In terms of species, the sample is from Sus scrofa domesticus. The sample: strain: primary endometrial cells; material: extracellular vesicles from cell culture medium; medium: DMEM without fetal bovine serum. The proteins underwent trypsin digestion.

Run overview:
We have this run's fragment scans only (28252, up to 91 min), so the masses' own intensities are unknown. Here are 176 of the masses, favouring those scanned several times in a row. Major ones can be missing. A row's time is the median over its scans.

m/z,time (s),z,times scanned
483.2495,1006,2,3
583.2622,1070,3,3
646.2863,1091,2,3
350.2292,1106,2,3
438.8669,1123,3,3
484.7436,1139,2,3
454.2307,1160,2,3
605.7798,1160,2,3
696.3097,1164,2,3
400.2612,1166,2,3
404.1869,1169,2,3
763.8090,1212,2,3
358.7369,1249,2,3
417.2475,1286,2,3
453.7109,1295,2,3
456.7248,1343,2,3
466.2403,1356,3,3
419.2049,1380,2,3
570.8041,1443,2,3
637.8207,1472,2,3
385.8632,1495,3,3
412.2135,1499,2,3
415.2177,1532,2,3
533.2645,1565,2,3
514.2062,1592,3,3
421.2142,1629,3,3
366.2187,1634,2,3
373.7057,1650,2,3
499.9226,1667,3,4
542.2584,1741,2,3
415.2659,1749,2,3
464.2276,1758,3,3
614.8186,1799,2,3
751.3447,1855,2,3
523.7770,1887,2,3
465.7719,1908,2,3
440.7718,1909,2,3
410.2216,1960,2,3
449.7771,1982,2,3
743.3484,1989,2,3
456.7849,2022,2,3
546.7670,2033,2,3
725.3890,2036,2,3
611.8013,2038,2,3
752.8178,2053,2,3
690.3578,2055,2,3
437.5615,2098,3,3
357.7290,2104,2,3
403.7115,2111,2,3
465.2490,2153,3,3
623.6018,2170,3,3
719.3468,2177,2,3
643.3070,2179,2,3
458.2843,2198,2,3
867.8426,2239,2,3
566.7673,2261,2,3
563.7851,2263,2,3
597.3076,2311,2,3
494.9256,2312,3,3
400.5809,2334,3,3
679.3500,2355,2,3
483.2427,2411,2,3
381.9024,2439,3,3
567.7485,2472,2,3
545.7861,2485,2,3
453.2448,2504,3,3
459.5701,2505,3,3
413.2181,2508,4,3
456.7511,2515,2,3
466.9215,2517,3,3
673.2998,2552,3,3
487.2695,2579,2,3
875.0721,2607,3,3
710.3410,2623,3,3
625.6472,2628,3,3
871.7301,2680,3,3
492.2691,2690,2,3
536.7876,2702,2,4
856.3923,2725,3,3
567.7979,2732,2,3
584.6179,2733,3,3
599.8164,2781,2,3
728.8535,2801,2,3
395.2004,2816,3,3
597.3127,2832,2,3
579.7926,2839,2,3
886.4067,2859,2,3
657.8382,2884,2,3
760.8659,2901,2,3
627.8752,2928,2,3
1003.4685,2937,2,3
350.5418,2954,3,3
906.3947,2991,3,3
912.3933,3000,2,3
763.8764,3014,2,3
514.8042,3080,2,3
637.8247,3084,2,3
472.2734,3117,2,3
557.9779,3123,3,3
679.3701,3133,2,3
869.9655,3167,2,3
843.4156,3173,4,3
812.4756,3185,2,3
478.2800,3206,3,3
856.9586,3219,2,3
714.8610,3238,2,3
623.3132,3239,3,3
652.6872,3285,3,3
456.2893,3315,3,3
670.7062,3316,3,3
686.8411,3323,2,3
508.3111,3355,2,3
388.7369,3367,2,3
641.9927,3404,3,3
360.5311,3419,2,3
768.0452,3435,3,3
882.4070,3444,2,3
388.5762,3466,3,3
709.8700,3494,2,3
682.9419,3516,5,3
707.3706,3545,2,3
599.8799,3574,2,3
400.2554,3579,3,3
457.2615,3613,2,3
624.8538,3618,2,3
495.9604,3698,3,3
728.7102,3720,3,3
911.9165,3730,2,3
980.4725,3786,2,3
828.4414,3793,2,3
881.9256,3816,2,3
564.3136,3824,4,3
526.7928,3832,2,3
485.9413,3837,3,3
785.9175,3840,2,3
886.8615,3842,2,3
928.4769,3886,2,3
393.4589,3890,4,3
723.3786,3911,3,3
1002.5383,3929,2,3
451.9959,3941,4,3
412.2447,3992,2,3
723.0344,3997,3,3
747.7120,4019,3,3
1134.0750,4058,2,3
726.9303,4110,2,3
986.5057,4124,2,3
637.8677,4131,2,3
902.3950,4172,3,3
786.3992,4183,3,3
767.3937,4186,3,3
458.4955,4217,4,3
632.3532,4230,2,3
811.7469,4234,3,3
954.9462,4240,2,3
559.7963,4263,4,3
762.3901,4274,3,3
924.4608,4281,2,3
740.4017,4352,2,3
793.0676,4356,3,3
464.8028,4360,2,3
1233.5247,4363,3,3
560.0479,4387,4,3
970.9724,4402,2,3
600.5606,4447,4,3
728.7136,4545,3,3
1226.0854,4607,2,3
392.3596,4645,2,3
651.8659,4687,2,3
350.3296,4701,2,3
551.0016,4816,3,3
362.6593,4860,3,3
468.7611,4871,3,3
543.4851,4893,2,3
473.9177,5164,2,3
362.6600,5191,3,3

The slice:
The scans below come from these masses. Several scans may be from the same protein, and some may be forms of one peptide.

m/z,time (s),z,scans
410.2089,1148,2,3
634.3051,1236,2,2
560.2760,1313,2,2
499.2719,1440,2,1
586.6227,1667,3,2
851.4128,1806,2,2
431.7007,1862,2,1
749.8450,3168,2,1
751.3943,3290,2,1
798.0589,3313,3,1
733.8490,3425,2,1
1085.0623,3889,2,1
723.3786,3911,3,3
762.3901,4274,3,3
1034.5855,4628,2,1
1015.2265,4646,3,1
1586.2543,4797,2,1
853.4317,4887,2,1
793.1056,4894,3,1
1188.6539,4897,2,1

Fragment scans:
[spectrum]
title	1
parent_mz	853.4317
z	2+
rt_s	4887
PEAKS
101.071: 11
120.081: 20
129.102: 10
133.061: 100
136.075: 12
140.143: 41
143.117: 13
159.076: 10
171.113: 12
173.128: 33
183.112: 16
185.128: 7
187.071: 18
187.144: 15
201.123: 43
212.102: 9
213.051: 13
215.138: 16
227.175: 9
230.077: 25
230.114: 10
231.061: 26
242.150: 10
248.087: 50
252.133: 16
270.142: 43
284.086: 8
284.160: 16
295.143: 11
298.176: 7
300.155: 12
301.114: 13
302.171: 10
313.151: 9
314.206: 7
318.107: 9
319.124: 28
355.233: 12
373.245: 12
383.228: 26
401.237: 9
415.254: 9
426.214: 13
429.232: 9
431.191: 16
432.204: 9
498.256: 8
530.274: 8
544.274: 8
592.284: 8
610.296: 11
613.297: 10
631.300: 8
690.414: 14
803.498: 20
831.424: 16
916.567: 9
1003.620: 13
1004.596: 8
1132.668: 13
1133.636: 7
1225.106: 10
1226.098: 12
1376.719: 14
Peptide: VTSILDW(ox)IQTTIADN (leaning, 70%); or anything else (doubtful, 30%)
Peak identities: {"133.061": "y1", "248.087": "y2", "201.123": "b2", "270.142": "b3-H2O", "173.128": "a2", "319.124": "y3", "231.061": "y2-NH3", "383.228": "b4-H2O", "230.077": "y2-H2O", "187.071": "internal AD", "831.424": "b7", "284.160": "internal TSI-H2O", "431.191": "internal LDW(ox)", "183.112": "b2-H2O", "215.138": "internal TI", "187.144": "internal TI-CO", "301.114": "y3-H2O", "300.155": "internal IAD", "373.245": "a4", "101.071": "immonium Q", "242.150": "internal IQ", "302.171": "internal TSI", "159.076": "internal AD-CO", "230.114": "internal QT", "318.107": "internal DW(ox)", "432.204": "y4", "227.175": "internal IL", "212.102": "internal QT-H2O", "429.232": "internal SILD", "401.237": "b4", "415.254": "internal TSIL", "544.274": "internal ILDW(ox)", "185.128": "internal IA", "314.206": "internal SIL"}

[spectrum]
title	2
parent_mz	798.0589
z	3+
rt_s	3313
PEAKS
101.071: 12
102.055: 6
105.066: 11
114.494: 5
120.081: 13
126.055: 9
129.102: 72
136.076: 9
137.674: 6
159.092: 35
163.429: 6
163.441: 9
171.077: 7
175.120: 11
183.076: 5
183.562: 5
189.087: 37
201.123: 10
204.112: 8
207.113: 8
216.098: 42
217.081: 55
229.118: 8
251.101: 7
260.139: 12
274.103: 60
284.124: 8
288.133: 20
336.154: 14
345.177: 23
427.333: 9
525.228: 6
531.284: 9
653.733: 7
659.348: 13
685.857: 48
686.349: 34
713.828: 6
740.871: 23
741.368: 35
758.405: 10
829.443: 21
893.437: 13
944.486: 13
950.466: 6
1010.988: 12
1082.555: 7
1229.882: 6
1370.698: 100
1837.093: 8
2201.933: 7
Peptide: SEGVSFTWQPSGGKDAVQASPTR (fairly confident, 90%)
Peak identities: {"1370.698": "y14", "274.103": "b3", "217.081": "b2", "685.857": "y14^2", "189.087": "a2", "159.092": "immonium W", "741.368": "y15-NH3^2", "740.871": "y15-H2O^2", "829.443": "y8", "288.133": "internal TW", "336.154": "internal SFT", "659.348": "y6", "893.437": "y17^2", "120.081": "immonium F", "944.486": "y9", "101.071": "immonium Q", "260.139": "internal TW-CO", "175.120": "y1", "758.405": "y7", "531.284": "y5", "102.055": "immonium E"}

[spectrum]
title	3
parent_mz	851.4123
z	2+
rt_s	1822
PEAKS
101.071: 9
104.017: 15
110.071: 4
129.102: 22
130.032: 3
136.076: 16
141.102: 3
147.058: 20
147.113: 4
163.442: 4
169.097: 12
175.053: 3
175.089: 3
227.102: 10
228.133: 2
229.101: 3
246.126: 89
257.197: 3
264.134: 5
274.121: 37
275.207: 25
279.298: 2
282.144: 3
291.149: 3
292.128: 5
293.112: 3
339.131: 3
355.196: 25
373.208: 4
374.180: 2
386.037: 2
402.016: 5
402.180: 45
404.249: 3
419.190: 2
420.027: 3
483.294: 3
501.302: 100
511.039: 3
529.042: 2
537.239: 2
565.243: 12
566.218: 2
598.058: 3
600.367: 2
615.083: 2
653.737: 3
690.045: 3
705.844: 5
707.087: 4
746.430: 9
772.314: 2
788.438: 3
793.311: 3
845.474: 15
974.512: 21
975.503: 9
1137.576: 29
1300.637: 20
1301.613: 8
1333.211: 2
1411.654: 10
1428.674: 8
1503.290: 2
Peptide: C[+71.0371]VQYYEGSTVPEKK (fairly confident, 90%)
Peak identities: {"501.302": "y4", "246.126": "a2", "402.180": "b3", "274.121": "b2", "1137.576": "y10", "355.196": "internal PEK", "275.207": "y2", "129.102": "y1-H2O", "974.512": "y9", "147.058": "a1", "1300.637": "y11", "136.076": "immonium Y", "845.474": "y8", "565.243": "b4", "227.102": "internal PE", "101.071": "immonium Q", "705.844": "y12-H2O^2", "264.134": "internal QY-CO", "292.128": "internal QY", "147.113": "y1", "293.112": "internal YE", "483.294": "y4-H2O", "404.249": "y3", "257.197": "y2-H2O", "228.133": "internal VQ", "600.367": "y5", "374.180": "a3"}

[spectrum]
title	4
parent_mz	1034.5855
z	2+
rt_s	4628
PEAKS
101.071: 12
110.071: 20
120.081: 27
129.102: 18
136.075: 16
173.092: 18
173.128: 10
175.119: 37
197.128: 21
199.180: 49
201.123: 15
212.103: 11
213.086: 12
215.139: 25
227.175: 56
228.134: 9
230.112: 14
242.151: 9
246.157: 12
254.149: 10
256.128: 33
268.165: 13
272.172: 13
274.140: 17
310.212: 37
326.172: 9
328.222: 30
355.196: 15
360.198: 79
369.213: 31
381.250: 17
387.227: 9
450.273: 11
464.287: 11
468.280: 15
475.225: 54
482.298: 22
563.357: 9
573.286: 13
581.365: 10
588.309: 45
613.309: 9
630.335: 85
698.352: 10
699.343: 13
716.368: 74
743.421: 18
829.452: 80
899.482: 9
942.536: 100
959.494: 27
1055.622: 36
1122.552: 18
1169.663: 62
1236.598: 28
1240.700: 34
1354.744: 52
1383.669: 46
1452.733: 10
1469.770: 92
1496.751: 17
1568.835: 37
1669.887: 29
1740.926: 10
Peptide: ILGATIENSKIVLQIDNAR (fairly confident, 85%); or anything else (doubtful, 15%)
Peak identities: {"829.452": "y7", "360.198": "y3", "716.368": "y6", "227.175": "b2", "475.225": "y4", "199.180": "a2", "588.309": "y5", "175.119": "y1", "230.112": "internal GAT", "699.343": "y6-NH3", "246.157": "y2", "101.071": "immonium Q", "212.103": "internal GAT-H2O", "698.352": "y6-H2O", "899.482": "b9", "242.151": "internal LGA"}

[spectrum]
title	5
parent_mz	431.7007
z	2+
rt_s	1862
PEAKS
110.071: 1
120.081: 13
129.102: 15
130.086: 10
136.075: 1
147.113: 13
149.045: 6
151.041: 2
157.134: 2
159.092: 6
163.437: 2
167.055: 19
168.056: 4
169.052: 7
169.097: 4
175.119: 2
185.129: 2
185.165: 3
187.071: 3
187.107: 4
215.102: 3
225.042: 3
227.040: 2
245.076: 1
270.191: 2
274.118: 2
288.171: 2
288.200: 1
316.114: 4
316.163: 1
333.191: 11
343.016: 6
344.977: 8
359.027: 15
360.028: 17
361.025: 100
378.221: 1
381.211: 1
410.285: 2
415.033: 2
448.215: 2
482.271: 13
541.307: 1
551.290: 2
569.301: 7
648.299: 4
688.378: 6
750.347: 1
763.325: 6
Peptide: VDAEDWK (confident, 98%)
Peak identities: {"129.102": "y1-H2O", "147.113": "y1", "333.191": "y2", "130.086": "y1-NH3", "763.325": "y6", "159.092": "immonium W", "187.107": "a2", "648.299": "y5", "215.102": "b2", "448.215": "y3", "316.163": "y2-NH3"}

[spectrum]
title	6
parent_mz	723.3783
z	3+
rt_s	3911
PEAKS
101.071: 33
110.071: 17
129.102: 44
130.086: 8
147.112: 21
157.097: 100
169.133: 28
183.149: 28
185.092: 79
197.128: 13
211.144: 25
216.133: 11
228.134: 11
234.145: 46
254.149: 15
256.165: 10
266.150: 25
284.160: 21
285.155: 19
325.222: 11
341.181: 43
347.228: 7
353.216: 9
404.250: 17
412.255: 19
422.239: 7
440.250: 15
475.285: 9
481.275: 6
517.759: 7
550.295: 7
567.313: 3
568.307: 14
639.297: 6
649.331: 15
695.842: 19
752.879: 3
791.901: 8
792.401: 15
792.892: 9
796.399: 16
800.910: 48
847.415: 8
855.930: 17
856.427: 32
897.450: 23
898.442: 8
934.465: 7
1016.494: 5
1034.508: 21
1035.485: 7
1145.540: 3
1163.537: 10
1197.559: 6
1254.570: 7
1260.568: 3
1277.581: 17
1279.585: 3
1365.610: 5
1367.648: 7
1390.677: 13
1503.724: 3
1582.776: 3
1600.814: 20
Peptide: SPVGVQPILNEHTFC[+71.0371]AGLSK (fairly confident, 90%)
Peak identities: {"157.097": "a2", "185.092": "b2", "800.910": "y14^2", "234.145": "y2", "129.102": "y1-H2O", "341.181": "b4", "101.071": "immonium Q", "856.427": "y15-NH3^2", "169.133": "internal PV-CO", "183.149": "internal PI-CO", "211.144": "internal PI", "266.150": "b3-H2O", "897.450": "y8", "284.160": "b3", "1034.508": "y9", "147.112": "y1", "1600.814": "y14", "285.155": "internal GVQ", "412.255": "a5", "695.842": "y12^2", "404.250": "y4", "855.930": "y15-H2O^2", "1277.581": "y11", "110.071": "immonium H", "796.399": "y7", "440.250": "b5", "649.331": "y6", "792.401": "y14-NH3^2", "254.149": "internal PVG", "568.307": "b6", "197.128": "internal PV", "1390.677": "y12", "216.133": "y2-H2O", "228.134": "internal VQ", "1163.537": "y10", "256.165": "a3", "353.216": "internal PVGV", "475.285": "y5", "130.086": "y1-NH3", "791.901": "y14-H2O^2", "847.415": "b15^2", "347.228": "y3", "422.239": "b5-H2O", "934.465": "y17-NH3^2", "550.295": "b6-H2O", "517.759": "y9^2", "481.275": "internal PVGVQ", "639.297": "y11^2", "1016.494": "y9-H2O", "1260.568": "y11-NH3", "567.313": "internal PILNE", "1145.540": "y10-H2O"}

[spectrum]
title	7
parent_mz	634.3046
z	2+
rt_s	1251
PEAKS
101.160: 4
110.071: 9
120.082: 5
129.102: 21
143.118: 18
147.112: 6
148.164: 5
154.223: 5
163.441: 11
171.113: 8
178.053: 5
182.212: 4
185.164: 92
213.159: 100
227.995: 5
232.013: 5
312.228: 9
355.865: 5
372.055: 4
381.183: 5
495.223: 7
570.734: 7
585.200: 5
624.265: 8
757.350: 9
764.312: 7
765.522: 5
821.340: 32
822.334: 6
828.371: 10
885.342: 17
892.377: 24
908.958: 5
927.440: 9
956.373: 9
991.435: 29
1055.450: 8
Peptide: IVVAGGM(ox)ENM(ox)SK (confident, 99%)
Peak identities: {"213.159": "b2", "185.164": "a2", "821.340": "y8-CH4SO", "892.377": "y9-CH4SO", "129.102": "y1-H2O", "143.118": "internal VA-CO", "885.342": "y8", "956.373": "y9", "312.228": "b3", "171.113": "internal VA", "624.265": "y5", "1055.450": "y10", "495.223": "y4", "147.112": "y1", "381.183": "y3"}

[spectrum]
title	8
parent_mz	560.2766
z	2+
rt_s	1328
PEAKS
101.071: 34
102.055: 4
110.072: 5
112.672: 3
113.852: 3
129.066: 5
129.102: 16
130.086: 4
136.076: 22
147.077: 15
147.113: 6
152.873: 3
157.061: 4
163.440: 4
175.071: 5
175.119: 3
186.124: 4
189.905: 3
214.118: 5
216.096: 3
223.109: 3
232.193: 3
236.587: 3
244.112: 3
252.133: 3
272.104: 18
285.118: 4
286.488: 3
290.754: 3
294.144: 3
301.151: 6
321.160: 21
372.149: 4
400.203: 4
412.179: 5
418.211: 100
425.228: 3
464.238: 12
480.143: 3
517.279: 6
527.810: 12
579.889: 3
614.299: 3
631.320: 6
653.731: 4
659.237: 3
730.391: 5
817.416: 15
Peptide: SSQSVNVPC[+71.0371]K (fairly confident, 90%)
Peak identities: {"418.211": "y3", "101.071": "immonium Q", "321.160": "y2", "272.104": "internal PC[+71.0371]", "129.102": "y1-H2O", "147.077": "a2", "817.416": "y7", "464.238": "y8-H2O^2", "147.113": "y1", "631.320": "y5", "301.151": "internal SVN", "517.279": "y4", "175.071": "b2", "730.391": "y6", "214.118": "internal VN", "130.086": "y1-NH3", "400.203": "y3-H2O", "157.061": "b2-H2O", "372.149": "b4-H2O", "285.118": "b3-H2O", "186.124": "internal VN-CO", "244.112": "internal PC[+71.0371]-CO", "614.299": "y5-NH3", "216.096": "internal SQ"}

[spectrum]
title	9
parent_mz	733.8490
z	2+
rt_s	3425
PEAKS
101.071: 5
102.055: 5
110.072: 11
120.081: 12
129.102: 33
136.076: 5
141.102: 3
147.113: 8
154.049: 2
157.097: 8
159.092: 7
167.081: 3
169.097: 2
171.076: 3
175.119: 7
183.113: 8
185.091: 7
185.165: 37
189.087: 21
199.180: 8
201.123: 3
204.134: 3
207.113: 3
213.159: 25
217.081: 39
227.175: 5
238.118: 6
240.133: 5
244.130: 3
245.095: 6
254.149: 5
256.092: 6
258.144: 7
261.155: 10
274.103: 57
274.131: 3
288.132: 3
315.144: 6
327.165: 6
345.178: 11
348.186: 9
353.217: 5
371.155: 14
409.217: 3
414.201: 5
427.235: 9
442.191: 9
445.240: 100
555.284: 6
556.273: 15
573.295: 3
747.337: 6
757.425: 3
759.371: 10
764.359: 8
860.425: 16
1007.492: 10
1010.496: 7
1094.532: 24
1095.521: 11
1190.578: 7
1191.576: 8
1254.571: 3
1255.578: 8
Peptide: SEGVSFTWQPSGGK (confident, 99%)
Peak identities: {"445.240": "y5", "274.103": "b3", "217.081": "b2", "129.102": "y1-H2O", "1094.532": "y10", "189.087": "a2", "860.425": "y8", "556.273": "y6-NH3", "120.081": "immonium F", "1007.492": "y9", "261.155": "y3", "759.371": "y7", "442.191": "b5-H2O", "348.186": "y4", "147.113": "y1", "157.097": "internal GV", "159.092": "immonium W", "185.091": "internal PS", "315.144": "internal WQ", "555.284": "y6-H2O", "256.092": "b3-H2O", "102.055": "immonium E", "101.071": "immonium Q", "244.130": "y3-NH3", "167.081": "internal PS-H2O", "288.132": "internal TW", "204.134": "y2", "573.295": "y6"}

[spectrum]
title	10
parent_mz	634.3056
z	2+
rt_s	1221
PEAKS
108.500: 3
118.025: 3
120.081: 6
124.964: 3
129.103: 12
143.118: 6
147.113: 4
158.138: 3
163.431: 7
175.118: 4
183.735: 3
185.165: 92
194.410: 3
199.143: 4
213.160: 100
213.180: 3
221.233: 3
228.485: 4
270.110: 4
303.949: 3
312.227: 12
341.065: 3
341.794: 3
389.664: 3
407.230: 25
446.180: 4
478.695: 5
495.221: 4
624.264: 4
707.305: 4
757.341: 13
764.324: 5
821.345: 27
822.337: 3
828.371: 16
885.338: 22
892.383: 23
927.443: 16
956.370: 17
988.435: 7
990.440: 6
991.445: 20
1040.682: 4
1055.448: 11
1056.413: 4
Same precursor as scan 7. Recurring here: scan 7's b2, b3, y1, y4, y5, y8, y9 and y10.
Peptide: IVVAGGM(ox)ENM(ox)SK (confident, 99%)
Peak identities: {"213.160": "b2", "185.165": "a2", "821.345": "y8-CH4SO", "892.383": "y9-CH4SO", "885.338": "y8", "991.445": "y10-CH4SO", "956.370": "y9", "129.103": "y1-H2O", "312.227": "b3", "1055.448": "y10", "764.324": "y7-CH4SO", "478.695": "y9^2", "624.264": "y5", "199.143": "internal VV", "495.221": "y4", "147.113": "y1", "707.305": "y6-CH4SO"}

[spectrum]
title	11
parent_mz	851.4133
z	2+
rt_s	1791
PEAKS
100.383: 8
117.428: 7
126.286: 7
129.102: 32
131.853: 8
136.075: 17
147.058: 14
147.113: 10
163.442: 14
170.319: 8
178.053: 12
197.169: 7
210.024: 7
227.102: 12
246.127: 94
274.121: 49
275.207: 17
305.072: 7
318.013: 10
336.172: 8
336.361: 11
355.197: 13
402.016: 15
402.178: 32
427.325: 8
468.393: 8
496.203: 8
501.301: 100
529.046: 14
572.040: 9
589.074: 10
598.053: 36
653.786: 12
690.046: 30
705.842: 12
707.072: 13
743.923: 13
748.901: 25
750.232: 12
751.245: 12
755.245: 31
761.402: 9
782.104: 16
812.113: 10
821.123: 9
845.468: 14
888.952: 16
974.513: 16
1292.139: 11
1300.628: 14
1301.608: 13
The same precursor as scan 3. Recurring here: scan 3's b2, b3, y1, y2, y4, y8, y9 and y11.
Peptide: C[+71.0371]VQYYEGSTVPEKK (fairly confident, 90%)
Peak identities: {"501.301": "y4", "246.127": "a2", "274.121": "b2", "402.178": "b3", "129.102": "y1-H2O", "275.207": "y2", "136.075": "immonium Y", "974.513": "y9", "845.468": "y8", "1300.628": "y11", "147.058": "a1", "355.197": "internal PEK", "227.102": "internal PE", "705.842": "y12-H2O^2", "147.113": "y1"}

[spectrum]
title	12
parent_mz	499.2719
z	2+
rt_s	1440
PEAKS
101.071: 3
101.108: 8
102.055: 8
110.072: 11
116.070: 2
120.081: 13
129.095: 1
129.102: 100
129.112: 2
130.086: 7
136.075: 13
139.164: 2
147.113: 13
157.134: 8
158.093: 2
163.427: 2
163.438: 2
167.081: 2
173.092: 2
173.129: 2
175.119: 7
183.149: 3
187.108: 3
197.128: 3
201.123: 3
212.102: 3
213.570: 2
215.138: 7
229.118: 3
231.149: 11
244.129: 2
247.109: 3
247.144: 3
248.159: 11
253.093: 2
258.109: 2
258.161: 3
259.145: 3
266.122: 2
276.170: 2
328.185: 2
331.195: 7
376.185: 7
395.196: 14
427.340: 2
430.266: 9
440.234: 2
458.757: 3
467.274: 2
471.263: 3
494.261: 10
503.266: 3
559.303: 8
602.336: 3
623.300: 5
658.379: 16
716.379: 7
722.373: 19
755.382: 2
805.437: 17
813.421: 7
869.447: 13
Peptide: KFVEVM(ox)TK (confident, 99%)
Peak identities: {"129.102": "y1-H2O", "722.373": "y6", "805.437": "y7-CH4SO", "658.379": "y6-CH4SO", "395.196": "y3", "120.081": "immonium F", "869.447": "y7", "147.113": "y1", "248.159": "y2", "494.261": "y4", "430.266": "y4-CH4SO", "102.055": "immonium E", "559.303": "y5-CH4SO", "101.108": "a1", "130.086": "y1-NH3", "376.185": "internal FVE", "331.195": "y3-CH4SO", "623.300": "y5", "258.161": "b2-H2O", "259.145": "b2-NH3", "467.274": "precursor-CH4SO^2", "276.170": "b2", "328.185": "internal VEV", "244.129": "b4-NH3^2"}

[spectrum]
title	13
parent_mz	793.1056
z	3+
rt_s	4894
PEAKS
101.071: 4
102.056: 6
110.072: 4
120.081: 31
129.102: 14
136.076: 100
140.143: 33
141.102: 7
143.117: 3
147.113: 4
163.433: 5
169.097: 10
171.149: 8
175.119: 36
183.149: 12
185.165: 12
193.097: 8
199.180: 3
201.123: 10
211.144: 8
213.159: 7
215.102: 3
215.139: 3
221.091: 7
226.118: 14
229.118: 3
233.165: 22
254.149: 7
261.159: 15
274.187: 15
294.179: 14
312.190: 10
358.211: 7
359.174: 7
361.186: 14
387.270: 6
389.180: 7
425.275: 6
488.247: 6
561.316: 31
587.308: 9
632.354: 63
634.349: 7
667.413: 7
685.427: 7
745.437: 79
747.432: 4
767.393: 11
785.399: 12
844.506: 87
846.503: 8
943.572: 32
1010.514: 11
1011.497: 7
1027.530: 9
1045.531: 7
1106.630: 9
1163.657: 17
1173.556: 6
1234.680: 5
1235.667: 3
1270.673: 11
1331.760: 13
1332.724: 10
Peptide: IFPLTLGSSEPAGYVVIAC[+71.0371]LVR as its M+1 isotope (fairly confident, 90%)
Peak identities: {"136.076": "immonium Y", "844.506": "y7", "745.437": "y6", "632.354": "y5", "175.119": "y1", "943.572": "y8", "120.081": "immonium F", "561.316": "y4", "233.165": "a2", "1163.657": "y10", "274.187": "y2", "261.159": "b2", "226.118": "internal PAG", "294.179": "internal PLT-H2O", "183.149": "internal PL-CO", "185.165": "internal VI-CO", "1270.673": "b13", "169.097": "internal PA", "312.190": "internal PLT", "1106.630": "y9", "193.097": "internal GY-CO", "211.144": "internal PL", "221.091": "internal GY", "358.211": "b3", "359.174": "internal IAC[+71.0371]", "213.159": "internal VI", "141.102": "internal PA-CO", "667.413": "b6-H2O", "389.180": "internal PAGY", "685.427": "b6", "488.247": "internal PAGYV", "387.270": "y3", "102.056": "immonium E", "425.275": "internal PLTL", "215.139": "internal LT"}

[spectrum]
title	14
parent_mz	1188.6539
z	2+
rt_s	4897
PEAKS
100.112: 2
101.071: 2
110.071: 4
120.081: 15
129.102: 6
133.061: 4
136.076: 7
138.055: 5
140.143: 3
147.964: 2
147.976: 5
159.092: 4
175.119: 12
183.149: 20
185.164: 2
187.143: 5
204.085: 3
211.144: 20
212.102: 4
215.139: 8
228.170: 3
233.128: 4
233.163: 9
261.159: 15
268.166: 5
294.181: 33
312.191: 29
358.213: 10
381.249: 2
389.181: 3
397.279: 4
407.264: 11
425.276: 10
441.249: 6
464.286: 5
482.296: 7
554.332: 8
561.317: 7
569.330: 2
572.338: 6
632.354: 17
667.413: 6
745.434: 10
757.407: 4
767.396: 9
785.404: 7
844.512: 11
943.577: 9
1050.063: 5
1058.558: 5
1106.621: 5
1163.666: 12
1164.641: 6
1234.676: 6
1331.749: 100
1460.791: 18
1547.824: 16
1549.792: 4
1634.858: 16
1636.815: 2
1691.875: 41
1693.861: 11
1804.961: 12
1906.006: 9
Peptide: IFPLTLGSSEPAGYVVIAC[+71.0371]LVR (fairly confident, 90%)
Peak identities: {"1331.749": "y12", "1691.875": "y16", "294.181": "internal PLT-H2O", "312.191": "internal PLT", "183.149": "internal PL-CO", "211.144": "internal PL", "1460.791": "y13", "632.354": "y5", "1547.824": "y14", "1634.858": "y15", "261.159": "b2", "120.081": "immonium F", "1804.961": "y17", "175.119": "y1", "1163.666": "y10", "844.512": "y7", "745.434": "y6", "425.276": "internal PLTL", "358.213": "b3", "233.163": "a2", "1906.006": "y18", "943.577": "y8", "215.139": "internal LT", "554.332": "b5-H2O", "136.076": "immonium Y", "561.317": "y4", "482.296": "internal PLTLG", "572.338": "b5", "667.413": "b6-H2O", "187.143": "internal LT-CO", "1050.063": "y20-NH3^2", "389.181": "internal PAGY", "569.330": "internal PLTLGS"}

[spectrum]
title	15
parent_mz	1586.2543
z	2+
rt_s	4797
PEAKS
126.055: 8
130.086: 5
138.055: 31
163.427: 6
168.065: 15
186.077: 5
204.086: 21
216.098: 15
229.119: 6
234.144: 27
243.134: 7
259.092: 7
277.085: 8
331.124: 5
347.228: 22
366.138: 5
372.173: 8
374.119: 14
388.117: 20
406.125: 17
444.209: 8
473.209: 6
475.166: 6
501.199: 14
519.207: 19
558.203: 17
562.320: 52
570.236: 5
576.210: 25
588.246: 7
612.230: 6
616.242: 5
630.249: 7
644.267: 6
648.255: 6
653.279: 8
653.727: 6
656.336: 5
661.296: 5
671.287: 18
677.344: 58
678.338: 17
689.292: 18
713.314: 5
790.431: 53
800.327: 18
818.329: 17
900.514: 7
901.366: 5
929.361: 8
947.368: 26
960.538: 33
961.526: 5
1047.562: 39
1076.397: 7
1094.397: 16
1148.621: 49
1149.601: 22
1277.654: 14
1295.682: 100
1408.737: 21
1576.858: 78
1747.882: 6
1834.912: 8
Peptide: TTDEELEEM(ox)LESGNPAIFTSGIIDSQISK as its M+1 isotope (fairly confident, 95%)
Peak identities: {"1295.682": "y12", "1576.858": "y15", "677.344": "y6", "790.431": "y7", "562.320": "y5", "1148.621": "y11", "1047.562": "y10", "960.538": "y9", "234.144": "y2", "947.368": "b8", "576.210": "b5", "347.228": "y3", "388.117": "internal EEM(ox)-H2O", "519.207": "internal LEEM(ox)", "800.327": "b7-H2O", "689.292": "b6", "671.287": "b6-H2O", "406.125": "internal EEM(ox)", "558.203": "b5-H2O", "818.329": "b7", "216.098": "internal SQ", "1277.654": "y12-H2O", "374.119": "internal DEE", "277.085": "internal EM(ox)", "372.173": "internal EEL", "929.361": "b8-H2O", "444.209": "internal IDSQ", "1076.397": "b9-H2O", "259.092": "internal EE", "243.134": "internal EL", "229.119": "internal ID", "475.166": "internal TDEE", "331.124": "internal DSQ", "130.086": "y1-NH3"}

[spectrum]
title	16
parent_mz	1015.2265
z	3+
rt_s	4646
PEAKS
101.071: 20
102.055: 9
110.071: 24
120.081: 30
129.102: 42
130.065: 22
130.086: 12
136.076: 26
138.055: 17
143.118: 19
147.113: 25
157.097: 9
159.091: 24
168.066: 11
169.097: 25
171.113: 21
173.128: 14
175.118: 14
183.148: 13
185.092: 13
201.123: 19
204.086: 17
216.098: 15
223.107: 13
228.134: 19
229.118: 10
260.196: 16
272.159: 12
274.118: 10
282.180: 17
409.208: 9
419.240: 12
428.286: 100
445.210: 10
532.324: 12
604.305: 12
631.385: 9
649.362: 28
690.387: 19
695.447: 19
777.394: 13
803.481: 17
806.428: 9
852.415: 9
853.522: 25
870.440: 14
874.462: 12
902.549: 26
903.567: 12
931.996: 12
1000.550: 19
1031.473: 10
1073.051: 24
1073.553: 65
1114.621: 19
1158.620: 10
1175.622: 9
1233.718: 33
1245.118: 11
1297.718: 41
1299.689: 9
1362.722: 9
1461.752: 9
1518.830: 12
Peptide: GLTPLAHIVSWSQAGVEPSIM(ox)GTGPIPAIK (fairly confident, 90%)
Peak identities: {"428.286": "y4", "129.102": "y1-H2O", "1297.718": "y13", "1233.718": "y13-CH4SO", "649.362": "y13^2", "902.549": "b9", "853.522": "y9", "147.113": "y1", "159.091": "immonium W", "110.071": "immonium H", "171.113": "b2", "101.071": "immonium Q", "1000.550": "y10", "228.134": "internal AGV", "143.118": "a2", "690.387": "b7", "695.447": "y7", "282.180": "internal PLA", "803.481": "b8", "260.196": "y2", "216.098": "internal GTG", "272.159": "b3", "1518.830": "b15", "419.240": "internal PLAH", "532.324": "internal PLAHI", "130.086": "y1-NH3", "445.210": "internal PSIM(ox)", "102.055": "immonium E", "1299.689": "b26-H2O^2"}

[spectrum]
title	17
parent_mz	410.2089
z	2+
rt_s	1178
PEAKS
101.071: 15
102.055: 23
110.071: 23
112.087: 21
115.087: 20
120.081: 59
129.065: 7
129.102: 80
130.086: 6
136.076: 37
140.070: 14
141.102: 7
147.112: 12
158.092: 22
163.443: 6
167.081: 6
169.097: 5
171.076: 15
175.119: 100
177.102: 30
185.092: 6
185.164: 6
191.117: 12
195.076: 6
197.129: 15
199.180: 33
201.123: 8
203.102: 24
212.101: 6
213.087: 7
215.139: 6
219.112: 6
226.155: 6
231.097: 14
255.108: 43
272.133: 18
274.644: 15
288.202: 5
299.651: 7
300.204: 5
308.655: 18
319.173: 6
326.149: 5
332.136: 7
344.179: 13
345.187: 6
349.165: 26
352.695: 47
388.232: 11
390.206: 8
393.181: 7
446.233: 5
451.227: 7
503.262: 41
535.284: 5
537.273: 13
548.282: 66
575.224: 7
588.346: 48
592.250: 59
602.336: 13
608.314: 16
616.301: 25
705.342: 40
Peptide: NPAFAGSR (confident, 99%)
Peak identities: {"175.119": "y1", "120.081": "immonium F", "158.092": "y1-NH3", "112.087": "immonium R-NH3", "608.314": "y6", "537.273": "y5", "344.179": "y7-H2O^2", "390.206": "y4", "212.101": "b2", "195.076": "b2-NH3", "319.173": "y3"}

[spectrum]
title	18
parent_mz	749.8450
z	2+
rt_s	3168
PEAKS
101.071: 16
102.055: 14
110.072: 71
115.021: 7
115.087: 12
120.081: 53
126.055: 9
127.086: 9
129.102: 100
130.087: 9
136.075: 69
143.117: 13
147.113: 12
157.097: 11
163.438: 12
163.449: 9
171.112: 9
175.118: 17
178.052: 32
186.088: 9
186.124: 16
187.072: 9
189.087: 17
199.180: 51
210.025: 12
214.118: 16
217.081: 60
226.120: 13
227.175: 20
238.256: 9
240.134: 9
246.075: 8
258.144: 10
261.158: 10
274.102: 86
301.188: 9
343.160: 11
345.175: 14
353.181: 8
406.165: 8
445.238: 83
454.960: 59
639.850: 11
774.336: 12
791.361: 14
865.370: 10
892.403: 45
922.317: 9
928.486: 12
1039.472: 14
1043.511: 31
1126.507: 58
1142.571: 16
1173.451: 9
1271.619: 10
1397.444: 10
Against scan 9, this peptide measures about 31.99 Da heavier. The peaks in common include scan 9's b2, b3, y1, y3 and y5. Shifted by that mass: scan 9's y7 to 791.361, y8 to 892.403, y9 to 1039.472, y10 to 1126.507.
Peptide: SEGVSFTW(diox)QPSGGK (fairly confident, 85%); or anything else (doubtful, 15%)
Peak identities: {"129.102": "y1-H2O", "274.102": "b3", "445.238": "y5", "217.081": "b2", "1126.507": "y10", "120.081": "immonium F", "892.403": "y8", "189.087": "a2", "186.124": "y2-H2O", "101.071": "immonium Q", "1039.472": "y9", "791.361": "y7", "102.055": "immonium E", "774.336": "y7-NH3", "147.113": "y1", "261.158": "y3", "130.087": "y1-NH3"}

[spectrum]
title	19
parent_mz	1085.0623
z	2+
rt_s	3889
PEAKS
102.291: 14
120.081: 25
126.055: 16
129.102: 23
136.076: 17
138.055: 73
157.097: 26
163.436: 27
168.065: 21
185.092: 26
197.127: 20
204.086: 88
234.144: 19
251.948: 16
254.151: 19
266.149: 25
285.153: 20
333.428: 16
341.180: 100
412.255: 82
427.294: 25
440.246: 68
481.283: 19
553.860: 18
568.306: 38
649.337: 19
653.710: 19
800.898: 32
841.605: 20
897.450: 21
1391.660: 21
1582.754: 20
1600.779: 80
Peptide: SPVGVQPILNEHTFC[+71.0371]AGLSK as its M+1 isotope (leaning, 80%); or SPVGVQPILN[+0.9840]EHTFC[+71.0371]AGLSK (doubtful, 10%)
The extra dalton could be deamidation or an isotope peak.
Peak identities for the first candidate: {"341.180": "b4", "412.255": "a5", "440.246": "b5", "568.306": "b6", "800.898": "y14^2", "185.092": "b2", "157.097": "a2", "120.081": "immonium F", "266.149": "b3-H2O", "129.102": "y1-H2O", "897.450": "y8", "285.153": "internal GVQ", "254.151": "internal PVG", "649.337": "y6", "234.144": "y2"}

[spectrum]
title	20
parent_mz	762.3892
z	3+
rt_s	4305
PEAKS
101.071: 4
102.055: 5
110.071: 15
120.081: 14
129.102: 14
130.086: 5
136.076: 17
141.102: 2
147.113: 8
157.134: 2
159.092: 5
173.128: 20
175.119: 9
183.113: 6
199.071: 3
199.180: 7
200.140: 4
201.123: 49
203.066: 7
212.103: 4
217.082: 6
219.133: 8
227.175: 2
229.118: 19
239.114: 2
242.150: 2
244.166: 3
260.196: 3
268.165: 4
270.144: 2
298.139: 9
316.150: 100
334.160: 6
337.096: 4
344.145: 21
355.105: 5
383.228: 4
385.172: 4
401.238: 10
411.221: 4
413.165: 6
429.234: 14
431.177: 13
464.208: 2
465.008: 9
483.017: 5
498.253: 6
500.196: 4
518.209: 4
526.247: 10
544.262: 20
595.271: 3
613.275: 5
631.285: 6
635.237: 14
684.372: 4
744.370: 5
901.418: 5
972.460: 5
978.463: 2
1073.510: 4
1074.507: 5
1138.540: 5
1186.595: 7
Peptide: EVSEVIFGHVLTAGC[+71.0371]GQNPVR as its M+2 isotope (leaning, 80%); or anything else (doubtful, 20%)
Peak identities: {"316.150": "b3", "201.123": "a2", "544.262": "b5", "229.118": "b2", "110.071": "immonium H", "120.081": "immonium F", "429.234": "internal SEVI", "526.247": "b5-H2O", "298.139": "b3-H2O", "175.119": "y1", "1186.595": "y11", "217.082": "internal SE", "102.055": "a1", "901.418": "y8", "972.460": "y9", "1074.507": "y10+i", "101.071": "immonium Q", "1073.510": "y10", "212.103": "internal NP", "199.071": "internal SE-H2O"}

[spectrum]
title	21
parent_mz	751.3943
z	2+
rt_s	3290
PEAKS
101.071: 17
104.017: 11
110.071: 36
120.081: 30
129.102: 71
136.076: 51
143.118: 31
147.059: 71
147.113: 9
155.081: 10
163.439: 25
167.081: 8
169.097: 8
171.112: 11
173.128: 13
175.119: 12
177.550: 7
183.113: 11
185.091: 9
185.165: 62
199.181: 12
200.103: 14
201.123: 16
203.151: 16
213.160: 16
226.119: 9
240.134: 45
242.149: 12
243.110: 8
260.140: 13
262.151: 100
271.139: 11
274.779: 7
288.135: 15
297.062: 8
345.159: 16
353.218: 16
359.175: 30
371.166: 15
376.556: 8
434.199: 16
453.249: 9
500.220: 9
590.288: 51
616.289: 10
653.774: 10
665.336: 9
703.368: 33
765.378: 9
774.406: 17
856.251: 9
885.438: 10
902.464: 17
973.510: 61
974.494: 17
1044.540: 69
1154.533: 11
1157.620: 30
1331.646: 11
Peptide: AVC[+71.0371]LAAQAIGVGDSR (fairly confident, 90%)
Peak identities: {"262.151": "y2", "1044.540": "y11", "973.510": "y10", "590.288": "y6", "703.368": "y7", "143.118": "a2", "359.175": "internal C[+71.0371]LA", "1157.620": "y12", "902.464": "y9", "101.071": "immonium Q", "774.406": "y8", "434.199": "y4", "345.159": "b3", "175.119": "y1", "242.149": "internal AIG", "271.139": "internal AAQ", "171.112": "b2", "885.438": "y9-NH3"}

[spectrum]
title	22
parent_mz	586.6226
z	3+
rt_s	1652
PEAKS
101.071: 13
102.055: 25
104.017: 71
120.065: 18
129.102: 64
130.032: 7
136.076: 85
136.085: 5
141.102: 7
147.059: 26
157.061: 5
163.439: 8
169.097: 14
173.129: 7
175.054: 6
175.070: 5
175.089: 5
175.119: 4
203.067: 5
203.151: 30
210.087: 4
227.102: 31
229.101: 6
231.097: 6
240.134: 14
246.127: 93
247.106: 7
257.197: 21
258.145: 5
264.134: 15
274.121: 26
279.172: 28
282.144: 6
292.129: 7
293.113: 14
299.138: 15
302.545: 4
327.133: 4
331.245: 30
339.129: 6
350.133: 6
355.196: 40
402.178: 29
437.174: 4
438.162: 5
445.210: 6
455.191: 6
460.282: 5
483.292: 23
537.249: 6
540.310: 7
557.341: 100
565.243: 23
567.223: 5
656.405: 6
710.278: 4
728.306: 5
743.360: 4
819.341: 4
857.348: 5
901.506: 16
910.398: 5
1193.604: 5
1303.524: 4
Peptide: C[+71.0371]VQYYEGSTVPEK[+56.0262]K (tentative, 40%); or anything else (tentative, 60%)
Peak identities: {"246.127": "a2", "136.076": "immonium Y", "129.102": "y1-H2O", "402.178": "b3", "279.172": "y4^2", "274.121": "b2", "147.059": "a1", "102.055": "immonium E", "565.243": "b4", "901.506": "y8", "101.071": "immonium Q", "540.310": "y4-NH3", "455.191": "internal QYY", "537.249": "a4", "656.405": "y5", "350.133": "internal YEG", "460.282": "y3", "728.306": "b5", "1193.604": "y10", "857.348": "b6"}

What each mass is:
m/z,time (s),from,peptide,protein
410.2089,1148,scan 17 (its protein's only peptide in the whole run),NPAFAGSR,Transmembrane channel-like protein (A0A8D1SD35) (rests on one peptide)
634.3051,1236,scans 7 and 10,IVVAGGM(ox)ENM(ox)SK,ACAT2
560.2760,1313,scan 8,SSQSVNVPC[+71.0371]K,IgM (A0A480QMR6)
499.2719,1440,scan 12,KFVEVM(ox)TK,STX3
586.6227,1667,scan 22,C[+71.0371]VQYYEGSTVPEK[+56.0262]K (only a guess),"HP, if the peptide is right"
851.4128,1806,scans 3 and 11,C[+71.0371]VQYYEGSTVPEKK,HP
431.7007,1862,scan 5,VDAEDWK,IgM (A0A480QMR6)
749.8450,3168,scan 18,SEGVSFTW(diox)QPSGGK,IgM (A0A480QMR6)
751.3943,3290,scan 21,AVC[+71.0371]LAAQAIGVGDSR,ACAT2
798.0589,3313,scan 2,SEGVSFTWQPSGGKDAVQASPTR,IgM (A0A480QMR6)
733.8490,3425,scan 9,SEGVSFTWQPSGGK,IgM (A0A480QMR6)
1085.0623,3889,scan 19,SPVGVQPILNEHTFC[+71.0371]AGLSK as its M+1 isotope (uncertain),HP
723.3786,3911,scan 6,SPVGVQPILNEHTFC[+71.0371]AGLSK,HP
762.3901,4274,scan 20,EVSEVIFGHVLTAGC[+71.0371]GQNPVR as its M+2 isotope (uncertain),"ACAT2, if the peptide is right"
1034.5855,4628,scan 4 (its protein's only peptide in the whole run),ILGATIENSKIVLQIDNAR,"Keratin, type I cytoskeletal 14 (A0A4X1U7I9) (or a close relative) (rests on one peptide)"
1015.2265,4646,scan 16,GLTPLAHIVSWSQAGVEPSIM(ox)GTGPIPAIK,ACAT2
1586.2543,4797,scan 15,TTDEELEEM(ox)LESGNPAIFTSGIIDSQISK as its M+1 isotope,STX3
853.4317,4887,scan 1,VTSILDW(ox)IQTTIADN (uncertain),"HP, if the peptide is right"
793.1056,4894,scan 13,IFPLTLGSSEPAGYVVIAC[+71.0371]LVR as its M+1 isotope,IgM (A0A480QMR6)
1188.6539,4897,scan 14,IFPLTLGSSEPAGYVVIAC[+71.0371]LVR,IgM (A0A480QMR6)

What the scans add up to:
- Scans 2, 5, 8, 9, 13, 14 and 18: 5 peptides of IgM (A0A480QMR6). These scans cover residues 47-68, 130-139, 182-204 and 328-334 of its 381 residues.
- Scans 3, 6, 11 and 19: 2 peptides of Haptoglobin (HP, Q8SPS7). These scans cover residues 250-263 and 267-286 of its 347 residues. Scans 1 and 22 may belong here too.
- Scans 7, 10, 16 and 21: 3 peptides of Sterol O-acyltransferase 2 (ACAT2, A0A0B8RZS7). These scans cover residues 98-124 and 273-302 of its 397 residues. Scan 20 may belong here too.
- Scans 12 and 15: 2 peptides of Syntaxin-3 (STX3, A0A8D0RXP2). These scans cover residues 126-133 and 160-188 of its 384 residues.